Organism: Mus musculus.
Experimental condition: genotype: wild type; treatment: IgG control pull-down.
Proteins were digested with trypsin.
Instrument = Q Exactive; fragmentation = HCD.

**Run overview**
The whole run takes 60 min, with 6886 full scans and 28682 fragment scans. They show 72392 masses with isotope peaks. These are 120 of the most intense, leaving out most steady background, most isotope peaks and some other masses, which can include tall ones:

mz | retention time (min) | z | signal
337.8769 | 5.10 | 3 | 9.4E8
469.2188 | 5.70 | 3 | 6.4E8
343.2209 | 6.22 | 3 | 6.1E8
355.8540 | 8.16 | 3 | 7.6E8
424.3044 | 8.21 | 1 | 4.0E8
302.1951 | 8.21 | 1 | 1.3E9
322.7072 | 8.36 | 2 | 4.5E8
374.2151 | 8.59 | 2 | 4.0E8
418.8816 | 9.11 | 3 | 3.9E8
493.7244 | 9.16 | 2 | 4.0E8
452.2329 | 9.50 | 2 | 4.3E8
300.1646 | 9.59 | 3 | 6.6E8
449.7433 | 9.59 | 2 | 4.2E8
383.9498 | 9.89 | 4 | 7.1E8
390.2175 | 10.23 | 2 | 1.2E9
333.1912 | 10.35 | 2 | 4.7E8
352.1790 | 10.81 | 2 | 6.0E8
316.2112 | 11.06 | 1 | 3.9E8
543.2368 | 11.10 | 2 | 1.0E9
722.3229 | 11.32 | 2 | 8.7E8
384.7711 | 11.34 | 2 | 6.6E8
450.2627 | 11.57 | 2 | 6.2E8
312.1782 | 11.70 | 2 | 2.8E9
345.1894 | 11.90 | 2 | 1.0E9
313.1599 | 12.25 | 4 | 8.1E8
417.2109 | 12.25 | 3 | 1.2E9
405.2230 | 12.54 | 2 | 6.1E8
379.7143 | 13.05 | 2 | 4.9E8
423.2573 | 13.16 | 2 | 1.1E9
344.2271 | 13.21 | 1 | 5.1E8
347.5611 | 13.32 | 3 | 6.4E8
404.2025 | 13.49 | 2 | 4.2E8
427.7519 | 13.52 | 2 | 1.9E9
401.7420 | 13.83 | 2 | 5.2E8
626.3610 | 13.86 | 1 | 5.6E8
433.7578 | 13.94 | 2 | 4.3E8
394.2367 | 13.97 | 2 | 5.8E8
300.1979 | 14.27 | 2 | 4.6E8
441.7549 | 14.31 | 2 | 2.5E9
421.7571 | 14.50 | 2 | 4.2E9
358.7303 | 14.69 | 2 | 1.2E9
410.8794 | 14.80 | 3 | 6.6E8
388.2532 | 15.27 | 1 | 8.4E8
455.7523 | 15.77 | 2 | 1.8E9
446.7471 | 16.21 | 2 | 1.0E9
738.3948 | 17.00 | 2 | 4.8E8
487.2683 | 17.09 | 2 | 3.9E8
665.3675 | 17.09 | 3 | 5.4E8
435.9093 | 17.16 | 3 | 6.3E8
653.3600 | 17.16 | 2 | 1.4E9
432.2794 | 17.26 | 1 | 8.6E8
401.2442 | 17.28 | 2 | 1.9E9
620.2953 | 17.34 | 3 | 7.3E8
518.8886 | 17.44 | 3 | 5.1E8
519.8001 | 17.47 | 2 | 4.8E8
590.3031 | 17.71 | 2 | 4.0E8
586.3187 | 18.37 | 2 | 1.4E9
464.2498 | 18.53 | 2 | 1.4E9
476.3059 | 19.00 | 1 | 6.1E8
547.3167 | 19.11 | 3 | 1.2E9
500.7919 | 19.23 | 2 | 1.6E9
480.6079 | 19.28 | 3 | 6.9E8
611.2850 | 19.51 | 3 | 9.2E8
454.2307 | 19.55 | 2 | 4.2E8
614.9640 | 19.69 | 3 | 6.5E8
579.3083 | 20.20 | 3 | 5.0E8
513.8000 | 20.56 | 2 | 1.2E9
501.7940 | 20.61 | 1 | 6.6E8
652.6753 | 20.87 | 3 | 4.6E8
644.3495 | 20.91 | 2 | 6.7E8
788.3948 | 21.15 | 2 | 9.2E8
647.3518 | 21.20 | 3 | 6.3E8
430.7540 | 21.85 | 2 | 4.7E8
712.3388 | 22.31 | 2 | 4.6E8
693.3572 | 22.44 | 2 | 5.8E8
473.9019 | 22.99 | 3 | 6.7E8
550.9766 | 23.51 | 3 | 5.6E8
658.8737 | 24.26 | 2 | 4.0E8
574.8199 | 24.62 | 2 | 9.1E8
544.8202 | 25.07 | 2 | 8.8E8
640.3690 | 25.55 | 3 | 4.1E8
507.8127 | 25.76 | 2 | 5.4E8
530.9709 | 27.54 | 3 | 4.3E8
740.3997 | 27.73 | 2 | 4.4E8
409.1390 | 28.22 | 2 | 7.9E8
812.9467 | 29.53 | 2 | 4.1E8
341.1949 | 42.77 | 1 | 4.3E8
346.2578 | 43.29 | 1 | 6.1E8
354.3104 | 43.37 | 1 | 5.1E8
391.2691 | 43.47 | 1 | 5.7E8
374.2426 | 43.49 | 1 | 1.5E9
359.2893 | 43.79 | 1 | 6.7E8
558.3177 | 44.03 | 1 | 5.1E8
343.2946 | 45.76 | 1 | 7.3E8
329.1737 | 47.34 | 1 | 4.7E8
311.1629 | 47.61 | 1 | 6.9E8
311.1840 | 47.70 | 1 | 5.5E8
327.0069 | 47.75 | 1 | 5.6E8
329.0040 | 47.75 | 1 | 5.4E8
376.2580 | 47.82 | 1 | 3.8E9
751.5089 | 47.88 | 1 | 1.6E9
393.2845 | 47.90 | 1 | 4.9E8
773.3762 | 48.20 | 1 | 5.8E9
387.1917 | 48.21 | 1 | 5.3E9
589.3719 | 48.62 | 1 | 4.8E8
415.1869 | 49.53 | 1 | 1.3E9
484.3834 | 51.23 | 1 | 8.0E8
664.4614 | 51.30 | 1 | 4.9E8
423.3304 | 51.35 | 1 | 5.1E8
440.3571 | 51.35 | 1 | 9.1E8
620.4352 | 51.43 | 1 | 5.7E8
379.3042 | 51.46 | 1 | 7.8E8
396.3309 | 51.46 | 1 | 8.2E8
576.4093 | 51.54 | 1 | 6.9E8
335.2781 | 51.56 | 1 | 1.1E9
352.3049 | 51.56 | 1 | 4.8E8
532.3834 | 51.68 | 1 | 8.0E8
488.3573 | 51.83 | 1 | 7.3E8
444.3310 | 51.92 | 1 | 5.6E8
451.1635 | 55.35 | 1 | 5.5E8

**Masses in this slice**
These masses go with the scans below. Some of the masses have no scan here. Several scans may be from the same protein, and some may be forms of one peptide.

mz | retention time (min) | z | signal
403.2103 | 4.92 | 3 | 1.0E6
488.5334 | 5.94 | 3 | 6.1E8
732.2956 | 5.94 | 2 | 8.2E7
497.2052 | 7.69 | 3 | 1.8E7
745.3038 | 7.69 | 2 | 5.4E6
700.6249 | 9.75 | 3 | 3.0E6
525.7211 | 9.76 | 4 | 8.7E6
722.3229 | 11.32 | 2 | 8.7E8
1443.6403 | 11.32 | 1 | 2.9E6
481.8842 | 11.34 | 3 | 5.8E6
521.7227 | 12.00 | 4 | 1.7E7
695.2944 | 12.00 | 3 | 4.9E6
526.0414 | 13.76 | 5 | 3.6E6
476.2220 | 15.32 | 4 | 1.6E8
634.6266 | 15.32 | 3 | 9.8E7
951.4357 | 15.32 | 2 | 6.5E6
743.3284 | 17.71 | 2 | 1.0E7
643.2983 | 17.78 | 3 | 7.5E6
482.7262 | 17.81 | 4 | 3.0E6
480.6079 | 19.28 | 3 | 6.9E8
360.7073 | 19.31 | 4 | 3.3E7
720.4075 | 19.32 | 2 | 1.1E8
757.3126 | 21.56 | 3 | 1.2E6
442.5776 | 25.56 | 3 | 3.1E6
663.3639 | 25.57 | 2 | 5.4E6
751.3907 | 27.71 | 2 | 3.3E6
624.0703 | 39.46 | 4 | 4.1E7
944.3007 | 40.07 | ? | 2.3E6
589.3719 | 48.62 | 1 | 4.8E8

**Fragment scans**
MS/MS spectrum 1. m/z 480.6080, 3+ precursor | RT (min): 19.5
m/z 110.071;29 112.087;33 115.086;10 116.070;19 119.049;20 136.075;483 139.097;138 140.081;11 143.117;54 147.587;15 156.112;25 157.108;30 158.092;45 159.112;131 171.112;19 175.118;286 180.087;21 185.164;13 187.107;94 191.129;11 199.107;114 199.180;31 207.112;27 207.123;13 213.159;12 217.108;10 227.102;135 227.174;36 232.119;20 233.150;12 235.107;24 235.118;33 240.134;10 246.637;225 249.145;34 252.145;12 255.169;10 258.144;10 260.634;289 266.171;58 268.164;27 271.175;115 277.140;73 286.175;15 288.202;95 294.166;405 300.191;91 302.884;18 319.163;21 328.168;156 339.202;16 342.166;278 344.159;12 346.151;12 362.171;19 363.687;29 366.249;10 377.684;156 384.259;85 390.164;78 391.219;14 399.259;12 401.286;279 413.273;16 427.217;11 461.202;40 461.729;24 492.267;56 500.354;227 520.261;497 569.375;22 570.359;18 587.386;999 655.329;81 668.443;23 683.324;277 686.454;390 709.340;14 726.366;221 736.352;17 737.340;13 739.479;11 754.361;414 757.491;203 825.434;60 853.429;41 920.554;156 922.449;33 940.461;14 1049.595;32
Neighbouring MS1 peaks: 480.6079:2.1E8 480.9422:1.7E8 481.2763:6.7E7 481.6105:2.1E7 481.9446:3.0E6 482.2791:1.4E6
Peak assignments: 175.118 is y1 | 288.202 is y2 | 401.286 is y3 | 500.354 is y4 | 587.386 is y5 | 686.454 is y6 | 757.491 is y7 | 920.554 is y8 | 1049.595 is y9 | 294.166 is b2 | 147.587 is b2++ | 391.219 is b3 | 520.261 is b4 | 260.634 is b4++ | 683.324 is b5 | 342.166 is b5++ | 754.361 is b6 | 377.684 is b6++ | 853.429 is b7 | 427.217 is b7++ | 940.461 is b8 | 157.108 is y1-H2O | 158.092 is y1-NH3 | 271.175 is y2-NH3 | 384.259 is y3-NH3 | 569.375 is y5-H2O | 570.359 is y5-NH3 | 668.443 is y6-H2O | 739.479 is y7-H2O | 277.140 is b2-NH3 | 187.107 is b3-H2O++ | 736.352 is b6-H2O | 737.340 is b6-NH3 | 922.449 is b8-H2O | 461.729 is b8-H2O++ | 266.171 is a2 | 492.267 is a4 | 655.329 is a5 | 726.366 is a6 | 825.434 is a7 | 143.117 is internal AV-CO | 171.112 is internal AV | 185.164 is internal VL-CO | 199.107 is internal PE-CO | 199.180 is internal LL-CO | 207.112 is internal YA-CO | 207.123 is internal HP-CO | 213.159 is internal VL | 227.102 is internal PE | 227.174 is internal LL | 235.107 is internal YA | 235.118 is internal HP | 240.134 is internal AVS-H2O | 258.144 is internal AVS | 268.164 is internal VSV-H2O | 286.175 is internal VSV | 300.191 is internal SVL | 390.164 is internal PEY | 399.259 is internal VSVL | 413.273 is internal SVLL | 461.202 is internal PEYA | 110.071 is immonium H | 112.087 is immonium R-NH3 | 136.075 is immonium Y
Candidates:
1. RHPEYAVSVLLR (confidence 0.99)

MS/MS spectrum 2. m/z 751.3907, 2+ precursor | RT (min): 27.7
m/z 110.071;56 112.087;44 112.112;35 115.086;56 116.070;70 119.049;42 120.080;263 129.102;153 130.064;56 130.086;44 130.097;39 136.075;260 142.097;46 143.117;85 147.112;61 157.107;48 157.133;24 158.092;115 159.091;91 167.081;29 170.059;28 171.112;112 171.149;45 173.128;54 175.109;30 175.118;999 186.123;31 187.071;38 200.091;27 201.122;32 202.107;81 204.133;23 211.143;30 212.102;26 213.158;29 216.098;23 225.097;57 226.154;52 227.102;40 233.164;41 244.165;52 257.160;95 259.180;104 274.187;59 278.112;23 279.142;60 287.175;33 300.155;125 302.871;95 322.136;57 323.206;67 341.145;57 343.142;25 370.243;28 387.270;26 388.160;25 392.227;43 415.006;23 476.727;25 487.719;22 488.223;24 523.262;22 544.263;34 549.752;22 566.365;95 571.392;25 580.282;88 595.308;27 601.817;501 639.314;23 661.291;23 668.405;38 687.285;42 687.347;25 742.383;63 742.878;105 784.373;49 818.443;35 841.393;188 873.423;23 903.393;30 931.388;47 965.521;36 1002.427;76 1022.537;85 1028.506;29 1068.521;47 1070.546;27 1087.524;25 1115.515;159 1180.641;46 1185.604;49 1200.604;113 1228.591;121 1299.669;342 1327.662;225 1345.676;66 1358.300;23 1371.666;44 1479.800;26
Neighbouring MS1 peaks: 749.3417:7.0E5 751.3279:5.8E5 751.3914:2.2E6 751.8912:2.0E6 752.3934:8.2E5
Peak assignments: 175.118 is y1 | 274.187 is y2 | 387.270 is y3 | 571.392 is y5 | 1180.641 is y10 | 171.112 is b2 | 322.136 is b3 | 931.388 is b8 | 1002.427 is b9 | 1115.515 is b10 | 1228.591 is b11 | 1327.662 is b12 | 157.107 is y1-H2O | 158.092 is y1-NH3 | 257.160 is y2-NH3 | 370.243 is y3-NH3 | 668.405 is y6-NH3 | 1371.666 is y12-NH3 | 143.117 is a2 | 903.393 is a8 | 1200.604 is a11 | 1299.669 is a12 | 742.383 is precursor-H2O++ | 742.878 is precursor-NH3++ | 213.158 is internal LV | 112.087 is immonium R-NH3 | 120.080 is immonium F | 136.075 is immonium Y
Candidates:
1. LGEYGFQNAILVR and a sodium ion in place of a proton (+21.982 Da), position not fixed by the fragments (confidence 0.45)
2. LGEYGFQNALIVR + a sodium ion in place of a proton (+21.982 Da) (site open) (confidence 0.45)

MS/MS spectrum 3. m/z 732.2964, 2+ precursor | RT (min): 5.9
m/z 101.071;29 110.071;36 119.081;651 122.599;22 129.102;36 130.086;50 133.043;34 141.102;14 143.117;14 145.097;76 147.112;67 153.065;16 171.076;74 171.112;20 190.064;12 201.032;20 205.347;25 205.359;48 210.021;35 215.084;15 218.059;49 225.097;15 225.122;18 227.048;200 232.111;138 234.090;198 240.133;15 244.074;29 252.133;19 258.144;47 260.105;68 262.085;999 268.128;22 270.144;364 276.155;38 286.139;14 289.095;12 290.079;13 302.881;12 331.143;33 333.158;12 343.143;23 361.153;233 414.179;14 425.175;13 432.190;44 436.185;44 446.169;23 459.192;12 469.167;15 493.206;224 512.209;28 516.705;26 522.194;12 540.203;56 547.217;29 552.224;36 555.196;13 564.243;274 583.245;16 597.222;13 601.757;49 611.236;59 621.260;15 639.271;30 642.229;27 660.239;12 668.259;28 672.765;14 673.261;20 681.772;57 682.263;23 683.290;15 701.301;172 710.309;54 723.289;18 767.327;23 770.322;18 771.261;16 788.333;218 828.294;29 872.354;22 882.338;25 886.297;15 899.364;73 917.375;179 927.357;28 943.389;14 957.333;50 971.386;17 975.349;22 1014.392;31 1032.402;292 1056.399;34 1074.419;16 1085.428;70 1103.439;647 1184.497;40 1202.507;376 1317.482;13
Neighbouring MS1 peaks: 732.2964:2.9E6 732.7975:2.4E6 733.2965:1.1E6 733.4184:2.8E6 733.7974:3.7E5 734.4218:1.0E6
Peak assignments: 147.112 is y1 | 276.155 is y2 | 436.185 is y3 | 493.206 is y4 | 564.243 is y5 | 701.301 is y6 | 788.333 is y7 | 917.375 is y8 | 459.192 is y8++ | 1032.402 is y9 | 516.705 is y9++ | 1103.439 is y10 | 552.224 is y10++ | 1202.507 is y11 | 601.757 is y11++ | 681.772 is y12++ | 262.085 is b2 | 361.153 is b3 | 432.190 is b4 | 547.217 is b5 | 971.386 is b9 | 1317.482 is b12 | 129.102 is y1-H2O | 130.086 is y1-NH3 | 258.144 is y2-H2O | 683.290 is y6-H2O | 770.322 is y7-H2O | 899.364 is y8-H2O | 1014.392 is y9-H2O | 1085.428 is y10-H2O | 1184.497 is y11-H2O | 672.765 is y12-H2O++ | 673.261 is y12-NH3++ | 244.074 is b2-H2O | 343.143 is b3-H2O | 414.179 is b4-H2O | 882.338 is b8-H2O | 234.090 is a2 | 333.158 is a3 | 943.389 is a9 | 723.289 is precursor-H2O++ | 143.117 is internal VA-CO | 171.112 is internal VA | 190.064 is internal GC[+57.0215]-CO | 218.059 is internal GC[+57.0215] | 225.097 is internal SH | 232.111 is internal C[+57.0215]V-CO | 260.105 is internal C[+57.0215]V | 286.139 is internal VAD | 289.095 is internal AGC[+57.0215] | 290.079 is internal C[+57.0215]E | 331.143 is internal C[+57.0215]VA | 425.175 is internal ESHA | 446.169 is internal C[+57.0215]VAD | 469.167 is internal DESH | 110.071 is immonium H | 133.043 is immonium C(cam)
Candidates:
1. TC[+57.0215]VADESHAGC[+57.0215]EK (confidence 0.99)

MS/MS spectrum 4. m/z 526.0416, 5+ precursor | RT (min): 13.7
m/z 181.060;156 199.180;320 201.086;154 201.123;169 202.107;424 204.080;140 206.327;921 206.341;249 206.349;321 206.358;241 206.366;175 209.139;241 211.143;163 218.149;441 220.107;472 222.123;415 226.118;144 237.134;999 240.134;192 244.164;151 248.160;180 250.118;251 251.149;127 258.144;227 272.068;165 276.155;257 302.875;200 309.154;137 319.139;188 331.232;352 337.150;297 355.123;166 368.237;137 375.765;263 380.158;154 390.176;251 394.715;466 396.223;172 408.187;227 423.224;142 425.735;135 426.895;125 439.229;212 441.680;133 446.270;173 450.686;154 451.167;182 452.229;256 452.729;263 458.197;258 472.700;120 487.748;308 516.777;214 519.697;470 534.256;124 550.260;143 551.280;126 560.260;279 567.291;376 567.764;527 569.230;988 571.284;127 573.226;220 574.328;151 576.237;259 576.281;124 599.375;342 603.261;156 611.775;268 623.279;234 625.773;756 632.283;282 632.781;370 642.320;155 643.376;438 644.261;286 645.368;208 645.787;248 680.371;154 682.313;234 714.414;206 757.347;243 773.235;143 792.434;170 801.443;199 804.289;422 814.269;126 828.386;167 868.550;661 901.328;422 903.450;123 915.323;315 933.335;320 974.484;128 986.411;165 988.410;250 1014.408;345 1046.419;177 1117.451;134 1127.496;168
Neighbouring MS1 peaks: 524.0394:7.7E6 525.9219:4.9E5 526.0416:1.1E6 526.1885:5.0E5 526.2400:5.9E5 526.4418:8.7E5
Peak assignments: 218.149 is y2 | 331.232 is y3 | 394.715 is y7++ | 903.450 is y8 | 452.229 is y8++ | 974.484 is y9 | 487.748 is y9++ | 567.764 is y10++ | 632.283 is y11++ | 237.134 is b2 | 569.230 is b9++ | 625.773 is b10++ | 682.313 is b11++ | 201.123 is y2-NH3 | 623.279 is y11-H2O++ | 209.139 is a2 | 458.197 is internal ADDR | 452.729 is y8++ M+1 | 632.781 is y11++ M+1
Candidates:
1. VHKE[+14.0157]C[+57.0215]C[+57.0215]HGDLLEC[+57.0215]ADDRADLAK (confidence 0.15)
2. VHKEC[+57.0215]C[+57.0215]HGD[+14.0157]LLEC[+57.0215]ADDRADLAK (confidence 0.15)
3. VHK[+14.0157]EC[+57.0215]C[+57.0215]HGDLLEC[+57.0215]ADDRADLAK (confidence 0.10)

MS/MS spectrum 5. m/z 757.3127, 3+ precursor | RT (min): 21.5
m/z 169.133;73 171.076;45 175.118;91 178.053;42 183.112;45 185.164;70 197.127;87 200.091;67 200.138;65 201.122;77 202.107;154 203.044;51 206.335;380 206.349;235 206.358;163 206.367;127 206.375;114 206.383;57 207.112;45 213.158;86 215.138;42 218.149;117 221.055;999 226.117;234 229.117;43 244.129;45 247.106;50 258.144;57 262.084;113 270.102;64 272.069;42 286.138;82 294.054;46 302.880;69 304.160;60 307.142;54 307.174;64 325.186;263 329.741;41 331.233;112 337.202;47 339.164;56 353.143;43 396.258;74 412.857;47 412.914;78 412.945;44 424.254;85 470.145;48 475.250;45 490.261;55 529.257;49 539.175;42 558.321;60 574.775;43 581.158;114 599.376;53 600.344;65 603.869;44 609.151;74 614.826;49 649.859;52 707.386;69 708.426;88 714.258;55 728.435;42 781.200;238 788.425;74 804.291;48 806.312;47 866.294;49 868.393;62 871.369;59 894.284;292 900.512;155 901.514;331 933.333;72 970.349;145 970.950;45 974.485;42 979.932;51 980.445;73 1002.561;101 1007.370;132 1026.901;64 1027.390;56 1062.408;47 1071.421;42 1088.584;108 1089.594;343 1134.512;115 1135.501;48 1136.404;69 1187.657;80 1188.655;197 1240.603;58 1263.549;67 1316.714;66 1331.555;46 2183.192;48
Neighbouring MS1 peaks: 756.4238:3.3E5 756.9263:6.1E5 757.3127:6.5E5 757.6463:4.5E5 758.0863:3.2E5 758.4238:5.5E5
Peak assignments: 218.149 is y2 | 331.233 is y3 | 337.202 is y6++ | 788.425 is y7 | 974.485 is y9 | 1134.512 is y10 | 1263.549 is y11 | 979.932 is y17++ | 609.151 is b4 | 781.200 is b6 | 894.284 is b7 | 1007.370 is b8 | 1136.404 is b9 | 970.349 is b16++ | 1026.901 is b17++ | 1062.408 is b18++ | 200.138 is y2-H2O | 201.122 is y2-NH3 | 294.054 is b2-H2O | 581.158 is a4
Candidates:
1. EC[+57.0215]C[+57.0215]HGDLLEC[+57.0215]ADDRADLAK with a sodium ion in place of a proton (+21.982 Da); the site is not settled (confidence 0.90)

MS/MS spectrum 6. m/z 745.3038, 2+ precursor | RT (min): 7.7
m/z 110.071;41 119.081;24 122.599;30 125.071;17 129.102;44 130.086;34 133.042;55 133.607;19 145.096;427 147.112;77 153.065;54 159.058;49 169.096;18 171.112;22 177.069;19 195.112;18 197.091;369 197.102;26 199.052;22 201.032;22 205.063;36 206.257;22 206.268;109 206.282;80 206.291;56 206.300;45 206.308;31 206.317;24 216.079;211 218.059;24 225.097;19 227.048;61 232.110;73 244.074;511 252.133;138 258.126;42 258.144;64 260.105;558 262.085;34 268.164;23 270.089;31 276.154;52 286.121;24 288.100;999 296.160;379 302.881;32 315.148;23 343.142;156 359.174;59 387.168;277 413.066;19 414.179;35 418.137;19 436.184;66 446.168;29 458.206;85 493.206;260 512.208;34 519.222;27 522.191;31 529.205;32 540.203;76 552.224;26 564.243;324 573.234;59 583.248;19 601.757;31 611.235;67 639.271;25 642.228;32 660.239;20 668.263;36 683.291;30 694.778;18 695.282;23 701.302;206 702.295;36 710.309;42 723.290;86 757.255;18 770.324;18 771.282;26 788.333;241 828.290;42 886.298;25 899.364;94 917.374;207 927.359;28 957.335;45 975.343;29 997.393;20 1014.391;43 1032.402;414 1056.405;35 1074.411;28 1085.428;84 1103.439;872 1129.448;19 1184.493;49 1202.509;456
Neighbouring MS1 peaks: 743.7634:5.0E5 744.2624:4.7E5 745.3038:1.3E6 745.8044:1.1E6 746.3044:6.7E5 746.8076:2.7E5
Compared with scan 3, this peptide measures about 26.01 Da heavier. The peaks in common include scan 3's y6, y7, y8, y9, y10, y10++, y11 and y11++. Moved by the same mass: scan 3's b2 to 288.100, b3 to 387.168, b4 to 458.206, b5 to 573.234, b9 to 997.393.
Peak assignments: 147.112 is y1 | 276.154 is y2 | 436.184 is y3 | 493.206 is y4 | 564.243 is y5 | 701.302 is y6 | 788.333 is y7 | 917.374 is y8 | 1032.402 is y9 | 1103.439 is y10 | 552.224 is y10++ | 1202.509 is y11 | 601.757 is y11++ | 288.100 is b2 | 387.168 is b3 | 458.206 is b4 | 573.234 is b5 | 997.393 is b9 | 129.102 is y1-H2O | 130.086 is y1-NH3 | 258.144 is y2-H2O | 683.291 is y6-H2O | 770.324 is y7-H2O | 899.364 is y8-H2O | 1014.391 is y9-H2O | 1085.428 is y10-H2O | 1184.493 is y11-H2O | 270.089 is b2-H2O | 260.105 is a2 | 359.174 is a3 | 171.112 is internal VA | 197.102 is internal SH-CO | 218.059 is internal GC[+57.0215] | 225.097 is internal SH | 418.137 is internal AGC[+57.0215]E | 446.168 is internal C[+57.0215]VAD | 110.071 is immonium H | 133.042 is immonium C(cam)
Candidates:
1. [+26.0157]-TC[+57.0215]VADESHAGC[+57.0215]EK (confidence 0.85)

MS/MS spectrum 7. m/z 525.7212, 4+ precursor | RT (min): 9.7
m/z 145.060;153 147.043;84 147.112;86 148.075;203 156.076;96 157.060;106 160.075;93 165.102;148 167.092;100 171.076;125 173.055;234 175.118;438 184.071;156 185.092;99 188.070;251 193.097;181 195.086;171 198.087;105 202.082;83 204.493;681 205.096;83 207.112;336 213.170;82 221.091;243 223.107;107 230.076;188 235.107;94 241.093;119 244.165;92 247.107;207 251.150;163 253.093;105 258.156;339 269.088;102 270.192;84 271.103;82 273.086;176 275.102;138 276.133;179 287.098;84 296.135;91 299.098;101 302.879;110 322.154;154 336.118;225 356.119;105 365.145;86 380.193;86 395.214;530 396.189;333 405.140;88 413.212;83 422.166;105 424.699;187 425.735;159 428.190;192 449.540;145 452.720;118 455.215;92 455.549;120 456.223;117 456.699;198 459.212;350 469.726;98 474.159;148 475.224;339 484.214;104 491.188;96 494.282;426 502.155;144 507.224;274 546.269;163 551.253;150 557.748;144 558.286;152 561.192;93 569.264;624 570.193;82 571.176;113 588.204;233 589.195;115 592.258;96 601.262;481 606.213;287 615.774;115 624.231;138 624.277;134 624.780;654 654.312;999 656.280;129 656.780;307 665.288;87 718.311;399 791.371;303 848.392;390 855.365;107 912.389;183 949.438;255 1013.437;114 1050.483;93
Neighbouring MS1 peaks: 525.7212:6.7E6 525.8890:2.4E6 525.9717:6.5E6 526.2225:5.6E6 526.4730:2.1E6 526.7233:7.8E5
Peak assignments: 175.118 is y1 | 322.154 is y2 | 459.212 is y3 | 558.286 is y4 | 718.311 is y5 | 855.365 is y6 | 428.190 is y6++ | 912.389 is y7 | 456.699 is y7++ | 1013.437 is y8 | 507.224 is y8++ | 557.748 is y9++ | 601.262 is y10++ | 665.288 is y11++ | 221.091 is b2 | 336.118 is b3 | 624.231 is b7 | 258.156 is y2-CH4SO | 395.214 is y3-CH4SO | 494.282 is y4-CH4SO | 654.312 is y5-CH4SO | 791.371 is y6-CH4SO | 396.189 is y6-CH4SO++ | 848.392 is y7-CH4SO | 424.699 is y7-CH4SO++ | 949.438 is y8-CH4SO | 475.224 is y8-CH4SO++ | 1050.483 is y9-CH4SO | 569.264 is y10-CH4SO++ | 592.258 is y10-H2O++ | 656.280 is y11-H2O++ | 656.780 is y11-NH3++ | 606.213 is b7-H2O | 193.097 is a2 | 184.071 is internal GGS-H2O | 202.082 is internal GGS | 230.076 is internal GDG | 287.098 is internal GDGG | 296.135 is internal TGH
Candidates:
1. YGDGGSSFQSTTGHC[+57.0215]VHM[+15.9949]R (confidence 0.99)

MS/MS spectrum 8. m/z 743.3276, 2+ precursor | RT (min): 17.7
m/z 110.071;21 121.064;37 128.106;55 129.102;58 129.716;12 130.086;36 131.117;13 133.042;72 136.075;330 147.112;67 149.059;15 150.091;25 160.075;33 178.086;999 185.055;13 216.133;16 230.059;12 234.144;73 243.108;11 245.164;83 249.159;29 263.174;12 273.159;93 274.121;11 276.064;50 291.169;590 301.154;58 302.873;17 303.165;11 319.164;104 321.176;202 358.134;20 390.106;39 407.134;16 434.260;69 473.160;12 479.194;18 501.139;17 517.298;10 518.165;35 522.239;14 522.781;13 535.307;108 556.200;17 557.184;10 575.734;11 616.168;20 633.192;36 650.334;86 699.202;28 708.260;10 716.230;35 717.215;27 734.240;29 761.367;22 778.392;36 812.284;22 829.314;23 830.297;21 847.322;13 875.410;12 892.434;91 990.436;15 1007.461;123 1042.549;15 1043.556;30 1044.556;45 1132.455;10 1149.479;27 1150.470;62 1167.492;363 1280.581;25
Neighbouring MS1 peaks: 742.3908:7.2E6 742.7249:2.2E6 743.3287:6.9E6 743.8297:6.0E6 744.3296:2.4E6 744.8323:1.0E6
Peak assignments: 147.112 is y1 | 234.144 is y2 | 321.176 is y3 | 434.260 is y4 | 535.307 is y5 | 650.334 is y6 | 778.392 is y7 | 892.434 is y8 | 1007.461 is y9 | 1167.492 is y10 | 1280.581 is y11 | 319.164 is b2 | 479.194 is b3 | 708.260 is b5 | 129.102 is y1-H2O | 130.086 is y1-NH3 | 216.133 is y2-H2O | 303.165 is y3-H2O | 517.298 is y5-H2O | 761.367 is y7-NH3 | 875.410 is y8-NH3 | 990.436 is y9-NH3 | 1149.479 is y10-H2O | 1150.470 is y10-NH3 | 575.734 is y10-NH3++ | 301.154 is b2-H2O | 178.086 is a1 | 291.169 is a2 | 243.108 is internal NQ | 274.121 is internal IC[+57.0215] | 276.064 is internal C[+57.0215]D | 358.134 is internal DNQ | 390.106 is internal C[+57.0215]DN | 473.160 is internal DNQD | 518.165 is internal C[+57.0215]DNQ | 133.042 is immonium C(cam) | 136.075 is immonium Y
Candidates:
1. [+42.0106]-YIC[+57.0215]DNQDTISSK (confidence 0.75)

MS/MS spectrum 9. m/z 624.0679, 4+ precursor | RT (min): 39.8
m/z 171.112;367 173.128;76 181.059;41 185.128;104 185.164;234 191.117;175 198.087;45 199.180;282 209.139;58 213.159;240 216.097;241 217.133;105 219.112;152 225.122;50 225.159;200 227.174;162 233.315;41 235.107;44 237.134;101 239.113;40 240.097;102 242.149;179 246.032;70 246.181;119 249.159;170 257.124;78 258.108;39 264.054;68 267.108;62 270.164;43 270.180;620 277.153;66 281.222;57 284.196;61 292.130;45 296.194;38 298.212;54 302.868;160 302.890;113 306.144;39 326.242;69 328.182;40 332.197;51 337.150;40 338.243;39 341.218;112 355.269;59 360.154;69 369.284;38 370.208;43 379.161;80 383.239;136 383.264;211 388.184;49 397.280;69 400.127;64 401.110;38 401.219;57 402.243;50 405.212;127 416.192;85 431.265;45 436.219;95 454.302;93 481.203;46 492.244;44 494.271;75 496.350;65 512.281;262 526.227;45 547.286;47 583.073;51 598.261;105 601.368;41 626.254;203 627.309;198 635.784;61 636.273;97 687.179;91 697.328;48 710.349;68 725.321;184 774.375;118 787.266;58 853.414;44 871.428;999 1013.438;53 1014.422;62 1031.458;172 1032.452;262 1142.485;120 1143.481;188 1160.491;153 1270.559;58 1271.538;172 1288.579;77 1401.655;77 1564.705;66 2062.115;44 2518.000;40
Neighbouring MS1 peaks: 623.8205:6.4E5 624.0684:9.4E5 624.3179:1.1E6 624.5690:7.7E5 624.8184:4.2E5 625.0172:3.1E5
Peak assignments: 246.181 is y2 | 383.239 is y3 | 512.281 is y4 | 627.309 is y5 | 774.375 is y6 | 871.428 is y7 | 436.219 is y7++ | 1031.458 is y8 | 1160.491 is y9 | 1401.655 is y11 | 1564.705 is y12 | 171.112 is b2 | 270.180 is b3 | 383.264 is b4 | 496.350 is b5 | 494.271 is y4-H2O | 853.414 is y7-H2O | 1142.485 is y9-H2O | 1143.481 is y9-NH3 | 1270.559 is y10-H2O | 1271.538 is y10-NH3 | 635.784 is y10-H2O++ | 636.273 is y10-NH3++ | 355.269 is a4 | 185.128 is internal IA | 185.164 is internal LV-CO | 191.117 is internal AF-CO | 198.087 is internal SQ-H2O | 199.180 is internal LI-CO | 209.139 is internal HV-CO | 213.159 is internal LV | 216.097 is internal SQ | 219.112 is internal AF | 227.174 is internal LI | 235.107 is internal FS | 237.134 is internal HV | 239.113 is internal EH-CO | 242.149 is internal LQ | 249.159 is internal YL-CO | 258.108 is internal QQ[+0.9840] | 267.108 is internal EH | 277.153 is internal YL | 292.130 is internal QY | 298.212 is internal LIA | 306.144 is internal AFS | 326.242 is internal LVL | 332.197 is internal IAF | 360.154 is internal PFD | 379.161 is internal SQY | 397.280 is internal VLIA | 405.212 is internal QYL | 481.203 is internal DEHV | 492.244 is internal SQYL | 526.227 is internal FSQY | 626.254 is internal PFDEH | 725.321 is internal PFDEHV
Candidates:
1. GLVLIAFSQYLQQ[+0.9840]C[+57.0215]PFDEHVK (confidence 0.95)

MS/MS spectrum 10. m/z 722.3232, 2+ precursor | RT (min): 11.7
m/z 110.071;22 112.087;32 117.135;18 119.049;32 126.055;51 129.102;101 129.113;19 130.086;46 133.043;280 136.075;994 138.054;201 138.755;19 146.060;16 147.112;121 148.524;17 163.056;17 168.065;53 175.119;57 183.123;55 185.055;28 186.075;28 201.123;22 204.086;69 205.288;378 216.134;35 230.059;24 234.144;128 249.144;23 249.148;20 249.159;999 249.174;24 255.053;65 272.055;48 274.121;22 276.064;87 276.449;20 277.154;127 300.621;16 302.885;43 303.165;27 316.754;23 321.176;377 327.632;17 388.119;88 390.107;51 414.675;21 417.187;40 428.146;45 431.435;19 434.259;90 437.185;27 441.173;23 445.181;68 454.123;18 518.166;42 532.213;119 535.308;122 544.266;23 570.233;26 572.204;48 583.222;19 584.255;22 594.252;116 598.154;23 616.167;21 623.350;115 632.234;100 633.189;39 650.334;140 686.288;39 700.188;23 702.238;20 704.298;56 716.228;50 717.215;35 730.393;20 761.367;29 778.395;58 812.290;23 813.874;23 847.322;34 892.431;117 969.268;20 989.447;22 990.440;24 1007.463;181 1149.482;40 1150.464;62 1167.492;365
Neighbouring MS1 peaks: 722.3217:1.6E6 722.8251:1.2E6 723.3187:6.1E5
Peak assignments: 147.112 is y1 | 234.144 is y2 | 321.176 is y3 | 434.259 is y4 | 535.308 is y5 | 650.334 is y6 | 778.395 is y7 | 892.431 is y8 | 1007.463 is y9 | 1167.492 is y10 | 584.255 is y10++ | 277.154 is b2 | 437.185 is b3 | 129.102 is y1-H2O | 130.086 is y1-NH3 | 216.134 is y2-H2O | 303.165 is y3-H2O | 761.367 is y7-NH3 | 989.447 is y9-H2O | 990.440 is y9-NH3 | 1149.482 is y10-H2O | 1150.464 is y10-NH3 | 249.159 is a2 | 201.123 is internal IS | 274.121 is internal IC[+57.0215] | 276.064 is internal C[+57.0215]D | 390.107 is internal C[+57.0215]DN | 518.166 is internal C[+57.0215]DNQ | 133.043 is immonium C(cam) | 136.075 is immonium Y
Candidates:
1. YIC[+57.0215]DNQDTISSK (confidence 0.99)

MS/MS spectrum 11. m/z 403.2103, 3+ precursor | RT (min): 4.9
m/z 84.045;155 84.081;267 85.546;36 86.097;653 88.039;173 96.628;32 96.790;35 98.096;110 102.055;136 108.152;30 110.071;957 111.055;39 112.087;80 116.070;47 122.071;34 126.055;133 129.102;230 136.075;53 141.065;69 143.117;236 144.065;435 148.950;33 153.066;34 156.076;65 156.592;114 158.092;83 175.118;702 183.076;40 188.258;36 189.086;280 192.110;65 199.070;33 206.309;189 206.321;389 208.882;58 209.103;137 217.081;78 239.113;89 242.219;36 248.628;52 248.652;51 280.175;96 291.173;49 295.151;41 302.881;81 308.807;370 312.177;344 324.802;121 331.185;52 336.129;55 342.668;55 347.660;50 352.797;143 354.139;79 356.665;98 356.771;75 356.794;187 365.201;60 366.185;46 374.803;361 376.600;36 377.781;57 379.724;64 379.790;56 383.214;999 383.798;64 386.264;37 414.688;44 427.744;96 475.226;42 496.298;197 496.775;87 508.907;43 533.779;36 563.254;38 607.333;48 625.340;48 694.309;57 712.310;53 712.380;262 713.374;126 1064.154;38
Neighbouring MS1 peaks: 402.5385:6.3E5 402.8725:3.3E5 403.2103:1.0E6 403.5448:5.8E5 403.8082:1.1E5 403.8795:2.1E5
Peak assignments: 175.118 is y1 | 312.177 is y2 | 156.592 is y2++ | 383.214 is y3 | 192.110 is y3++ | 496.298 is y4 | 248.652 is y4++ | 625.340 is y5 | 427.744 is y7++ | 331.185 is y8+++ | 217.081 is b2 | 354.139 is b3 | 248.628 is b4++ | 356.665 is b6++ | 158.092 is y1-NH3 | 295.151 is y2-NH3 | 365.201 is y3-H2O | 366.185 is y3-NH3 | 607.333 is y5-H2O | 199.070 is b2-H2O | 336.129 is b3-H2O | 694.309 is b6-H2O | 347.660 is b6-H2O++ | 88.039 is a1 | 189.086 is a2 | 209.103 is internal AH | 239.113 is internal TH | 280.175 is internal HK[+14.0157] | 84.045 is immonium E-H2O | 86.097 is immonium L/I | 102.055 is immonium E | 110.071 is immonium H | 112.087 is immonium R-NH3
Candidates:
1. DTHK[+14.0157]SEIAHR (confidence 0.90)

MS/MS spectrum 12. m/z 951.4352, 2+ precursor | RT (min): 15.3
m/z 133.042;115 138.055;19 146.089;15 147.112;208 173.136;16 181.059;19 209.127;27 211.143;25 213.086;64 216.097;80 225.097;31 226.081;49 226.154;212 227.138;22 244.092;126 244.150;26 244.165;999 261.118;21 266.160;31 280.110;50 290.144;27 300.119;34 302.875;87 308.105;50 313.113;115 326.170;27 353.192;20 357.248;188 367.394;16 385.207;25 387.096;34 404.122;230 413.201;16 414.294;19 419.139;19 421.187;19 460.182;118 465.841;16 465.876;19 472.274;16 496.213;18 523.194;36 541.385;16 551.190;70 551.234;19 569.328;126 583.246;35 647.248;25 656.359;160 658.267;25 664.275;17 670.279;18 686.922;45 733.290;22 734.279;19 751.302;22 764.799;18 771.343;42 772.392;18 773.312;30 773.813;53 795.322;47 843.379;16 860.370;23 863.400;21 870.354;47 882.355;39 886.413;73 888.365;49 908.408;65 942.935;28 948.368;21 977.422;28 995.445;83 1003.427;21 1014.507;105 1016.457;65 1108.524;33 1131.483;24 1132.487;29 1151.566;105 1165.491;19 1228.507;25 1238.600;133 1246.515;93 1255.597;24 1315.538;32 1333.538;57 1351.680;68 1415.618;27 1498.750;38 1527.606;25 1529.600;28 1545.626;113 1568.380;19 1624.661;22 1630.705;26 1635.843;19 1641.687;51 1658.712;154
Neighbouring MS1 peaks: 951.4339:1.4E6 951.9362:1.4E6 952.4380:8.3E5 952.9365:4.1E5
Peak assignments: 147.112 is y1 | 244.165 is y2 | 357.248 is y3 | 472.274 is y4 | 569.328 is y5 | 656.359 is y6 | 886.413 is y8 | 1014.507 is y9 | 1151.566 is y10 | 1238.600 is y11 | 1351.680 is y12 | 1498.750 is y13 | 244.092 is b2 | 404.122 is b3 | 551.190 is b4 | 664.275 is b5 | 751.302 is b6 | 888.365 is b7 | 1016.457 is b8 | 1131.483 is b9 | 1246.515 is b10 | 1333.538 is b11 | 1545.626 is b13 | 773.312 is b13++ | 1658.712 is b14 | 226.154 is y2-H2O | 227.138 is y2-NH3 | 226.081 is b2-H2O | 387.096 is b3-NH3 | 647.248 is b5-NH3 | 733.290 is b6-H2O | 734.279 is b6-NH3 | 870.354 is b7-H2O | 1228.507 is b10-H2O | 1315.538 is b11-H2O | 658.267 is b11-H2O++ | 1527.606 is b13-H2O | 764.799 is b13-NH3++ | 1641.687 is b14-NH3 | 216.097 is a2 | 523.194 is a4 | 860.370 is a7 | 1630.705 is a14 | 211.143 is internal LP | 213.086 is internal PD | 225.097 is internal SH | 266.160 is internal HK | 280.110 is internal C[+57.0215]F-CO | 300.119 is internal DSP | 308.105 is internal C[+57.0215]F | 326.170 is internal PDL | 353.192 is internal SHK | 413.201 is internal SPDL | 421.187 is internal C[+57.0215]FL | 496.213 is internal HKDD | 133.042 is immonium C(cam) | 773.813 is b13++ M+1 | 1132.487 is b9 M+1
Candidates:
1. NEC[+57.0215]FLSHKDDSPDLPK (confidence 0.99)

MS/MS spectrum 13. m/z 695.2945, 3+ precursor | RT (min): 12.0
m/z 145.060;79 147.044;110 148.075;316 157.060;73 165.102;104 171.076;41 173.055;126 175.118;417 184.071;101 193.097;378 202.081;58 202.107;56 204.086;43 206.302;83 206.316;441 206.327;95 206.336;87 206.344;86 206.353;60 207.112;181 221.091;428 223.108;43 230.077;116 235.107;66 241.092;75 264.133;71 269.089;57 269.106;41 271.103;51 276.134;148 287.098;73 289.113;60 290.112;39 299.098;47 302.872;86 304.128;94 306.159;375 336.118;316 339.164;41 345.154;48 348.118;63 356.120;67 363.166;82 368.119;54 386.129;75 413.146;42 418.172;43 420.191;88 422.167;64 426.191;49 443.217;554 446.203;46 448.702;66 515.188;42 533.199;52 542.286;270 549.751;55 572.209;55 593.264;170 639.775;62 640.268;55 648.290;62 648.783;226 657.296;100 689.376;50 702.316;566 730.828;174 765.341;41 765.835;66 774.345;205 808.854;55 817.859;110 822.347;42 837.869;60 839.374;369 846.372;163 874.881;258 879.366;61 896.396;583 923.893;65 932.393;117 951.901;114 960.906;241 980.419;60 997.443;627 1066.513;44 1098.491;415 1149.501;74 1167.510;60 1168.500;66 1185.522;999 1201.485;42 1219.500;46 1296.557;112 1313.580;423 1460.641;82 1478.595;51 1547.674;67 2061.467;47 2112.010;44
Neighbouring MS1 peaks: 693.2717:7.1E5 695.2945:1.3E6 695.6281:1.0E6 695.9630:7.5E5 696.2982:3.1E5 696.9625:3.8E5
Compared with scan 7, this peptide measures about 15.99 Da lighter. Shared peaks include that scan's b2, b3 and y1. Moved by the same mass: scan 7's y2 to 306.159, y3 to 443.217, y4 to 542.286, y5 to 702.316, y6 to 839.374.
Peak assignments: 175.118 is y1 | 306.159 is y2 | 443.217 is y3 | 542.286 is y4 | 702.316 is y5 | 839.374 is y6 | 420.191 is y6++ | 896.396 is y7 | 448.702 is y7++ | 997.443 is y8 | 1098.491 is y9 | 549.751 is y9++ | 1185.522 is y10 | 593.264 is y10++ | 1313.580 is y11 | 657.296 is y11++ | 1460.641 is y12 | 730.828 is y12++ | 1547.674 is y13 | 774.345 is y13++ | 817.859 is y14++ | 846.372 is y15++ | 874.881 is y16++ | 932.393 is y17++ | 960.906 is y18++ | 221.091 is b2 | 336.118 is b3 | 426.191 is y3-NH3 | 822.347 is y6-NH3 | 879.366 is y7-NH3 | 980.419 is y8-NH3 | 1167.510 is y10-H2O | 1168.500 is y10-NH3 | 1296.557 is y11-NH3 | 648.290 is y11-H2O++ | 648.783 is y11-NH3++ | 765.341 is y13-H2O++ | 765.835 is y13-NH3++ | 808.854 is y14-H2O++ | 951.901 is y18-H2O++ | 193.097 is a2 | 145.060 is internal GS | 173.055 is internal GD | 184.071 is internal GGS-H2O | 202.081 is internal GGS | 207.112 is internal SF-CO | 230.077 is internal GDG | 235.107 is internal SF | 269.106 is internal HM | 276.134 is internal FQ | 287.098 is internal GDGG | 289.113 is internal GGSS | 345.154 is internal SFQ-H2O | 363.166 is internal SFQ
Candidates:
1. YGDGGSSFQSTTGHC[+57.0215]VHMR (confidence 0.99)

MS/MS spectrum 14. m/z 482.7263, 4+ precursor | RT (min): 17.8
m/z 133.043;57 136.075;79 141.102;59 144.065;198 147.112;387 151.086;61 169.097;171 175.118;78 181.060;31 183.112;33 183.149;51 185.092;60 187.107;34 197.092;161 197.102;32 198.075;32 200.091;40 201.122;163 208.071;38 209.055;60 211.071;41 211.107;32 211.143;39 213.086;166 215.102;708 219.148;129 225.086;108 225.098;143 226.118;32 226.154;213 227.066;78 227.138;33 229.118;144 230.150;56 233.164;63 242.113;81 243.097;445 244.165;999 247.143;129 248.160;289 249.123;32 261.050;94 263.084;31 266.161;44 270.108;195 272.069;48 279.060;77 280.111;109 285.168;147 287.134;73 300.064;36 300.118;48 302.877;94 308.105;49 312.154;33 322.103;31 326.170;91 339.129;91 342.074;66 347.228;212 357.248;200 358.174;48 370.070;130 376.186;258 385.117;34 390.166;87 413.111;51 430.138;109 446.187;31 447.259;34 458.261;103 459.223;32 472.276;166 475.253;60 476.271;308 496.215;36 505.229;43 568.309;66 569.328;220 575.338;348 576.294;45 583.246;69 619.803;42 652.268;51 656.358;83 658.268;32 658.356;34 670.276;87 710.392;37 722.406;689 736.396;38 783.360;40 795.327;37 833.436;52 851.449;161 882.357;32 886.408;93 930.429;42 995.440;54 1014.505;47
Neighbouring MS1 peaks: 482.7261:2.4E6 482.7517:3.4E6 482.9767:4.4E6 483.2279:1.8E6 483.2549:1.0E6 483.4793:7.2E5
Compared with scan 12, this peptide measures about 26.02 Da heavier. The peaks in common include that scan's y1, y2, y3, y4, y5, y6, y8 and y9. Moved by the same mass: scan 12's b2 to 270.108, b3 to 430.138.
Peak assignments: 147.112 is y1 | 244.165 is y2 | 357.248 is y3 | 472.276 is y4 | 569.328 is y5 | 285.168 is y5++ | 656.358 is y6 | 886.408 is y8 | 1014.505 is y9 | 619.803 is y11++ | 270.108 is b2 | 430.138 is b3 | 226.154 is y2-H2O | 227.138 is y2-NH3 | 413.111 is b3-NH3 | 242.113 is a2 | 300.118 is internal DSP | 326.170 is internal PDL | 446.187 is internal KDDS | 496.215 is internal HKDD | 133.043 is immonium C(cam)
Candidates:
1. [+26.0157]-NEC[+57.0215]FLSHKDDSPDLPK (confidence 0.85)

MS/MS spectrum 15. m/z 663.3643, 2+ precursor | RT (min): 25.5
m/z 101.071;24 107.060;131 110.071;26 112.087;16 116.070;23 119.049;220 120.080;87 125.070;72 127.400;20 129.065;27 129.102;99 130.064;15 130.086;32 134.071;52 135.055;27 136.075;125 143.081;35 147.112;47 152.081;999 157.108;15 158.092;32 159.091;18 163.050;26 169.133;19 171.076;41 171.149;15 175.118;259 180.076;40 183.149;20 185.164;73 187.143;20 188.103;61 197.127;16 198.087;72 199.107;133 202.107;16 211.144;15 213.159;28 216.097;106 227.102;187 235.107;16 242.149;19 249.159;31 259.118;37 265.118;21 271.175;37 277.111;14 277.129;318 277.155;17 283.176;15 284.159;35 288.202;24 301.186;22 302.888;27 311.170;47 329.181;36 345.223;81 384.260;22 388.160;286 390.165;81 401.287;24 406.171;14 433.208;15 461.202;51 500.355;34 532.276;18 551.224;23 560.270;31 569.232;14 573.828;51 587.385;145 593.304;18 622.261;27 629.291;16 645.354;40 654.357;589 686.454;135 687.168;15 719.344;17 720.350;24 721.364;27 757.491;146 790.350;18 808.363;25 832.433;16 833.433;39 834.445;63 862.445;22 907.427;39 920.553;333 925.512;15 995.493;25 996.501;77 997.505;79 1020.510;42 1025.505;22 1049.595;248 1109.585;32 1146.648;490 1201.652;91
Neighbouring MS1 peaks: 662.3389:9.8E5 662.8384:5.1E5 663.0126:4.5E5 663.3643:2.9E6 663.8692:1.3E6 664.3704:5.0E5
Against scan 1, the neutral mass is about 114.09 Da lighter. Recurring here: that scan's y2, y3, y4, y5, y6, y7, y8 and y9. Shifted by that mass: scan 1's b2 to 180.076 (b1 here), b3 to 277.129 (b2 here), b4 to 406.171 (b3 here), b5 to 569.232 (b4 here).
Peak assignments: 175.118 is y1 | 288.202 is y2 | 401.287 is y3 | 500.355 is y4 | 587.385 is y5 | 686.454 is y6 | 757.491 is y7 | 920.553 is y8 | 1049.595 is y9 | 1146.648 is y10 | 573.828 is y10++ | 180.076 is b1 | 277.129 is b2 | 406.171 is b3 | 569.232 is b4 | 157.108 is y1-H2O | 158.092 is y1-NH3 | 271.175 is y2-NH3 | 384.260 is y3-NH3 | 259.118 is b2-H2O | 388.160 is b3-H2O | 551.224 is b4-H2O | 622.261 is b5-H2O | 808.363 is b7-H2O | 907.427 is b8-H2O | 1020.510 is b9-H2O | 152.081 is a1 | 654.357 is precursor-H2O++ | 185.164 is internal VL-CO | 199.107 is internal PE-CO | 213.159 is internal VL | 227.102 is internal PE | 235.107 is internal YA | 390.165 is internal PEY | 461.202 is internal PEYA | 560.270 is internal PEYAV | 110.071 is immonium H | 112.087 is immonium R-NH3 | 136.075 is immonium Y
Candidates:
1. [+42.0106]-HPEYAVSVLLR (confidence 0.90)

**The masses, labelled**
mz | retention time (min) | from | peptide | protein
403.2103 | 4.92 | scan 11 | DTHK[+14.0157]SEIAHR | ALB of Bos taurus, a contaminant
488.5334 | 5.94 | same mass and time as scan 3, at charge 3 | TC[+57.0215]VADESHAGC[+57.0215]EK | ALB of Bos taurus, a contaminant
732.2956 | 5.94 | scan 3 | TC[+57.0215]VADESHAGC[+57.0215]EK | ALB of Bos taurus, a contaminant
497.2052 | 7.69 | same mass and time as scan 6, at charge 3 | [+26.0157]-TC[+57.0215]VADESHAGC[+57.0215]EK | ALB of Bos taurus, a contaminant
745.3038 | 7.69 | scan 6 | [+26.0157]-TC[+57.0215]VADESHAGC[+57.0215]EK | ALB of Bos taurus, a contaminant
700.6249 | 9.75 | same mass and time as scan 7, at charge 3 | YGDGGSSFQSTTGHC[+57.0215]VHM[+15.9949]R | Hnrnph2
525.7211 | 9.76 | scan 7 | YGDGGSSFQSTTGHC[+57.0215]VHM[+15.9949]R | Hnrnph2
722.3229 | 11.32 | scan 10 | YIC[+57.0215]DNQDTISSK | ALB of Bos taurus, a contaminant
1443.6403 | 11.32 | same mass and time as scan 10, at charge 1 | YIC[+57.0215]DNQDTISSK | ALB of Bos taurus, a contaminant
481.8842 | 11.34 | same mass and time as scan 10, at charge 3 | YIC[+57.0215]DNQDTISSK | ALB of Bos taurus, a contaminant
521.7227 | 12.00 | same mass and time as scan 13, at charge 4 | YGDGGSSFQSTTGHC[+57.0215]VHMR | Hnrnph2
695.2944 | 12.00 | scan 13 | YGDGGSSFQSTTGHC[+57.0215]VHMR | Hnrnph2
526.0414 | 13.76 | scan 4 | VHKE[+14.0157]C[+57.0215]C[+57.0215]HGDLLEC[+57.0215]ADDRADLAK (only a guess) | ALB of Bos taurus, a contaminant, if the peptide is right
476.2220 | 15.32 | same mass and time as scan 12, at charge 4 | NEC[+57.0215]FLSHKDDSPDLPK | ALB of Bos taurus, a contaminant
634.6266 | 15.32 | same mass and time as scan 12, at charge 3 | NEC[+57.0215]FLSHKDDSPDLPK | ALB of Bos taurus, a contaminant
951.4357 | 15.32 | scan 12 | NEC[+57.0215]FLSHKDDSPDLPK | ALB of Bos taurus, a contaminant
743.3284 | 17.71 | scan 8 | [+42.0106]-YIC[+57.0215]DNQDTISSK (uncertain) | ALB of Bos taurus, a contaminant, if the peptide is right
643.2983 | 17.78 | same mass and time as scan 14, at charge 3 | [+26.0157]-NEC[+57.0215]FLSHKDDSPDLPK | ALB of Bos taurus, a contaminant
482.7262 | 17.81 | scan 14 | [+26.0157]-NEC[+57.0215]FLSHKDDSPDLPK | ALB of Bos taurus, a contaminant
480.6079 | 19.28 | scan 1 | RHPEYAVSVLLR | ALB of Bos taurus, a contaminant
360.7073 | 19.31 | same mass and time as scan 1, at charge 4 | RHPEYAVSVLLR | ALB of Bos taurus, a contaminant
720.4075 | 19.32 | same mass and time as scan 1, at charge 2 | RHPEYAVSVLLR | ALB of Bos taurus, a contaminant
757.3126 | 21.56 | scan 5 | EC[+57.0215]C[+57.0215]HGDLLEC[+57.0215]ADDRADLAK plus a sodium ion in place of a proton (+21.982 Da), site not determined | ALB of Bos taurus, a contaminant
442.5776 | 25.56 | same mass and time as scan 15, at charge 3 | [+42.0106]-HPEYAVSVLLR | ALB of Bos taurus, a contaminant
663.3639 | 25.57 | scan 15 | [+42.0106]-HPEYAVSVLLR | ALB of Bos taurus, a contaminant
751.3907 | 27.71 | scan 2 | LGEYGFQNAILVR and a sodium ion in place of a proton (+21.982 Da), position not fixed by the fragments (I or L uncertain) | ALB of Bos taurus, a contaminant
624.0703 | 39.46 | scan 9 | GLVLIAFSQYLQQ[+0.9840]C[+57.0215]PFDEHVK | ALB of Bos taurus, a contaminant
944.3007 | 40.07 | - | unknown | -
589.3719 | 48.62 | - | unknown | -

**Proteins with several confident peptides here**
- Scans 1, 2, 3, 5, 6, 9, 10, 11, 12, 14 and 15: 9 peptides of Albumin (ALB, P02769, Bos taurus), a common contaminant. These scans cover residues 25-34, 45-65, 76-88, 123-138, 267-297, 360-371 and 421-433 of its 607 residues. Scans 4 and 8 may belong here too.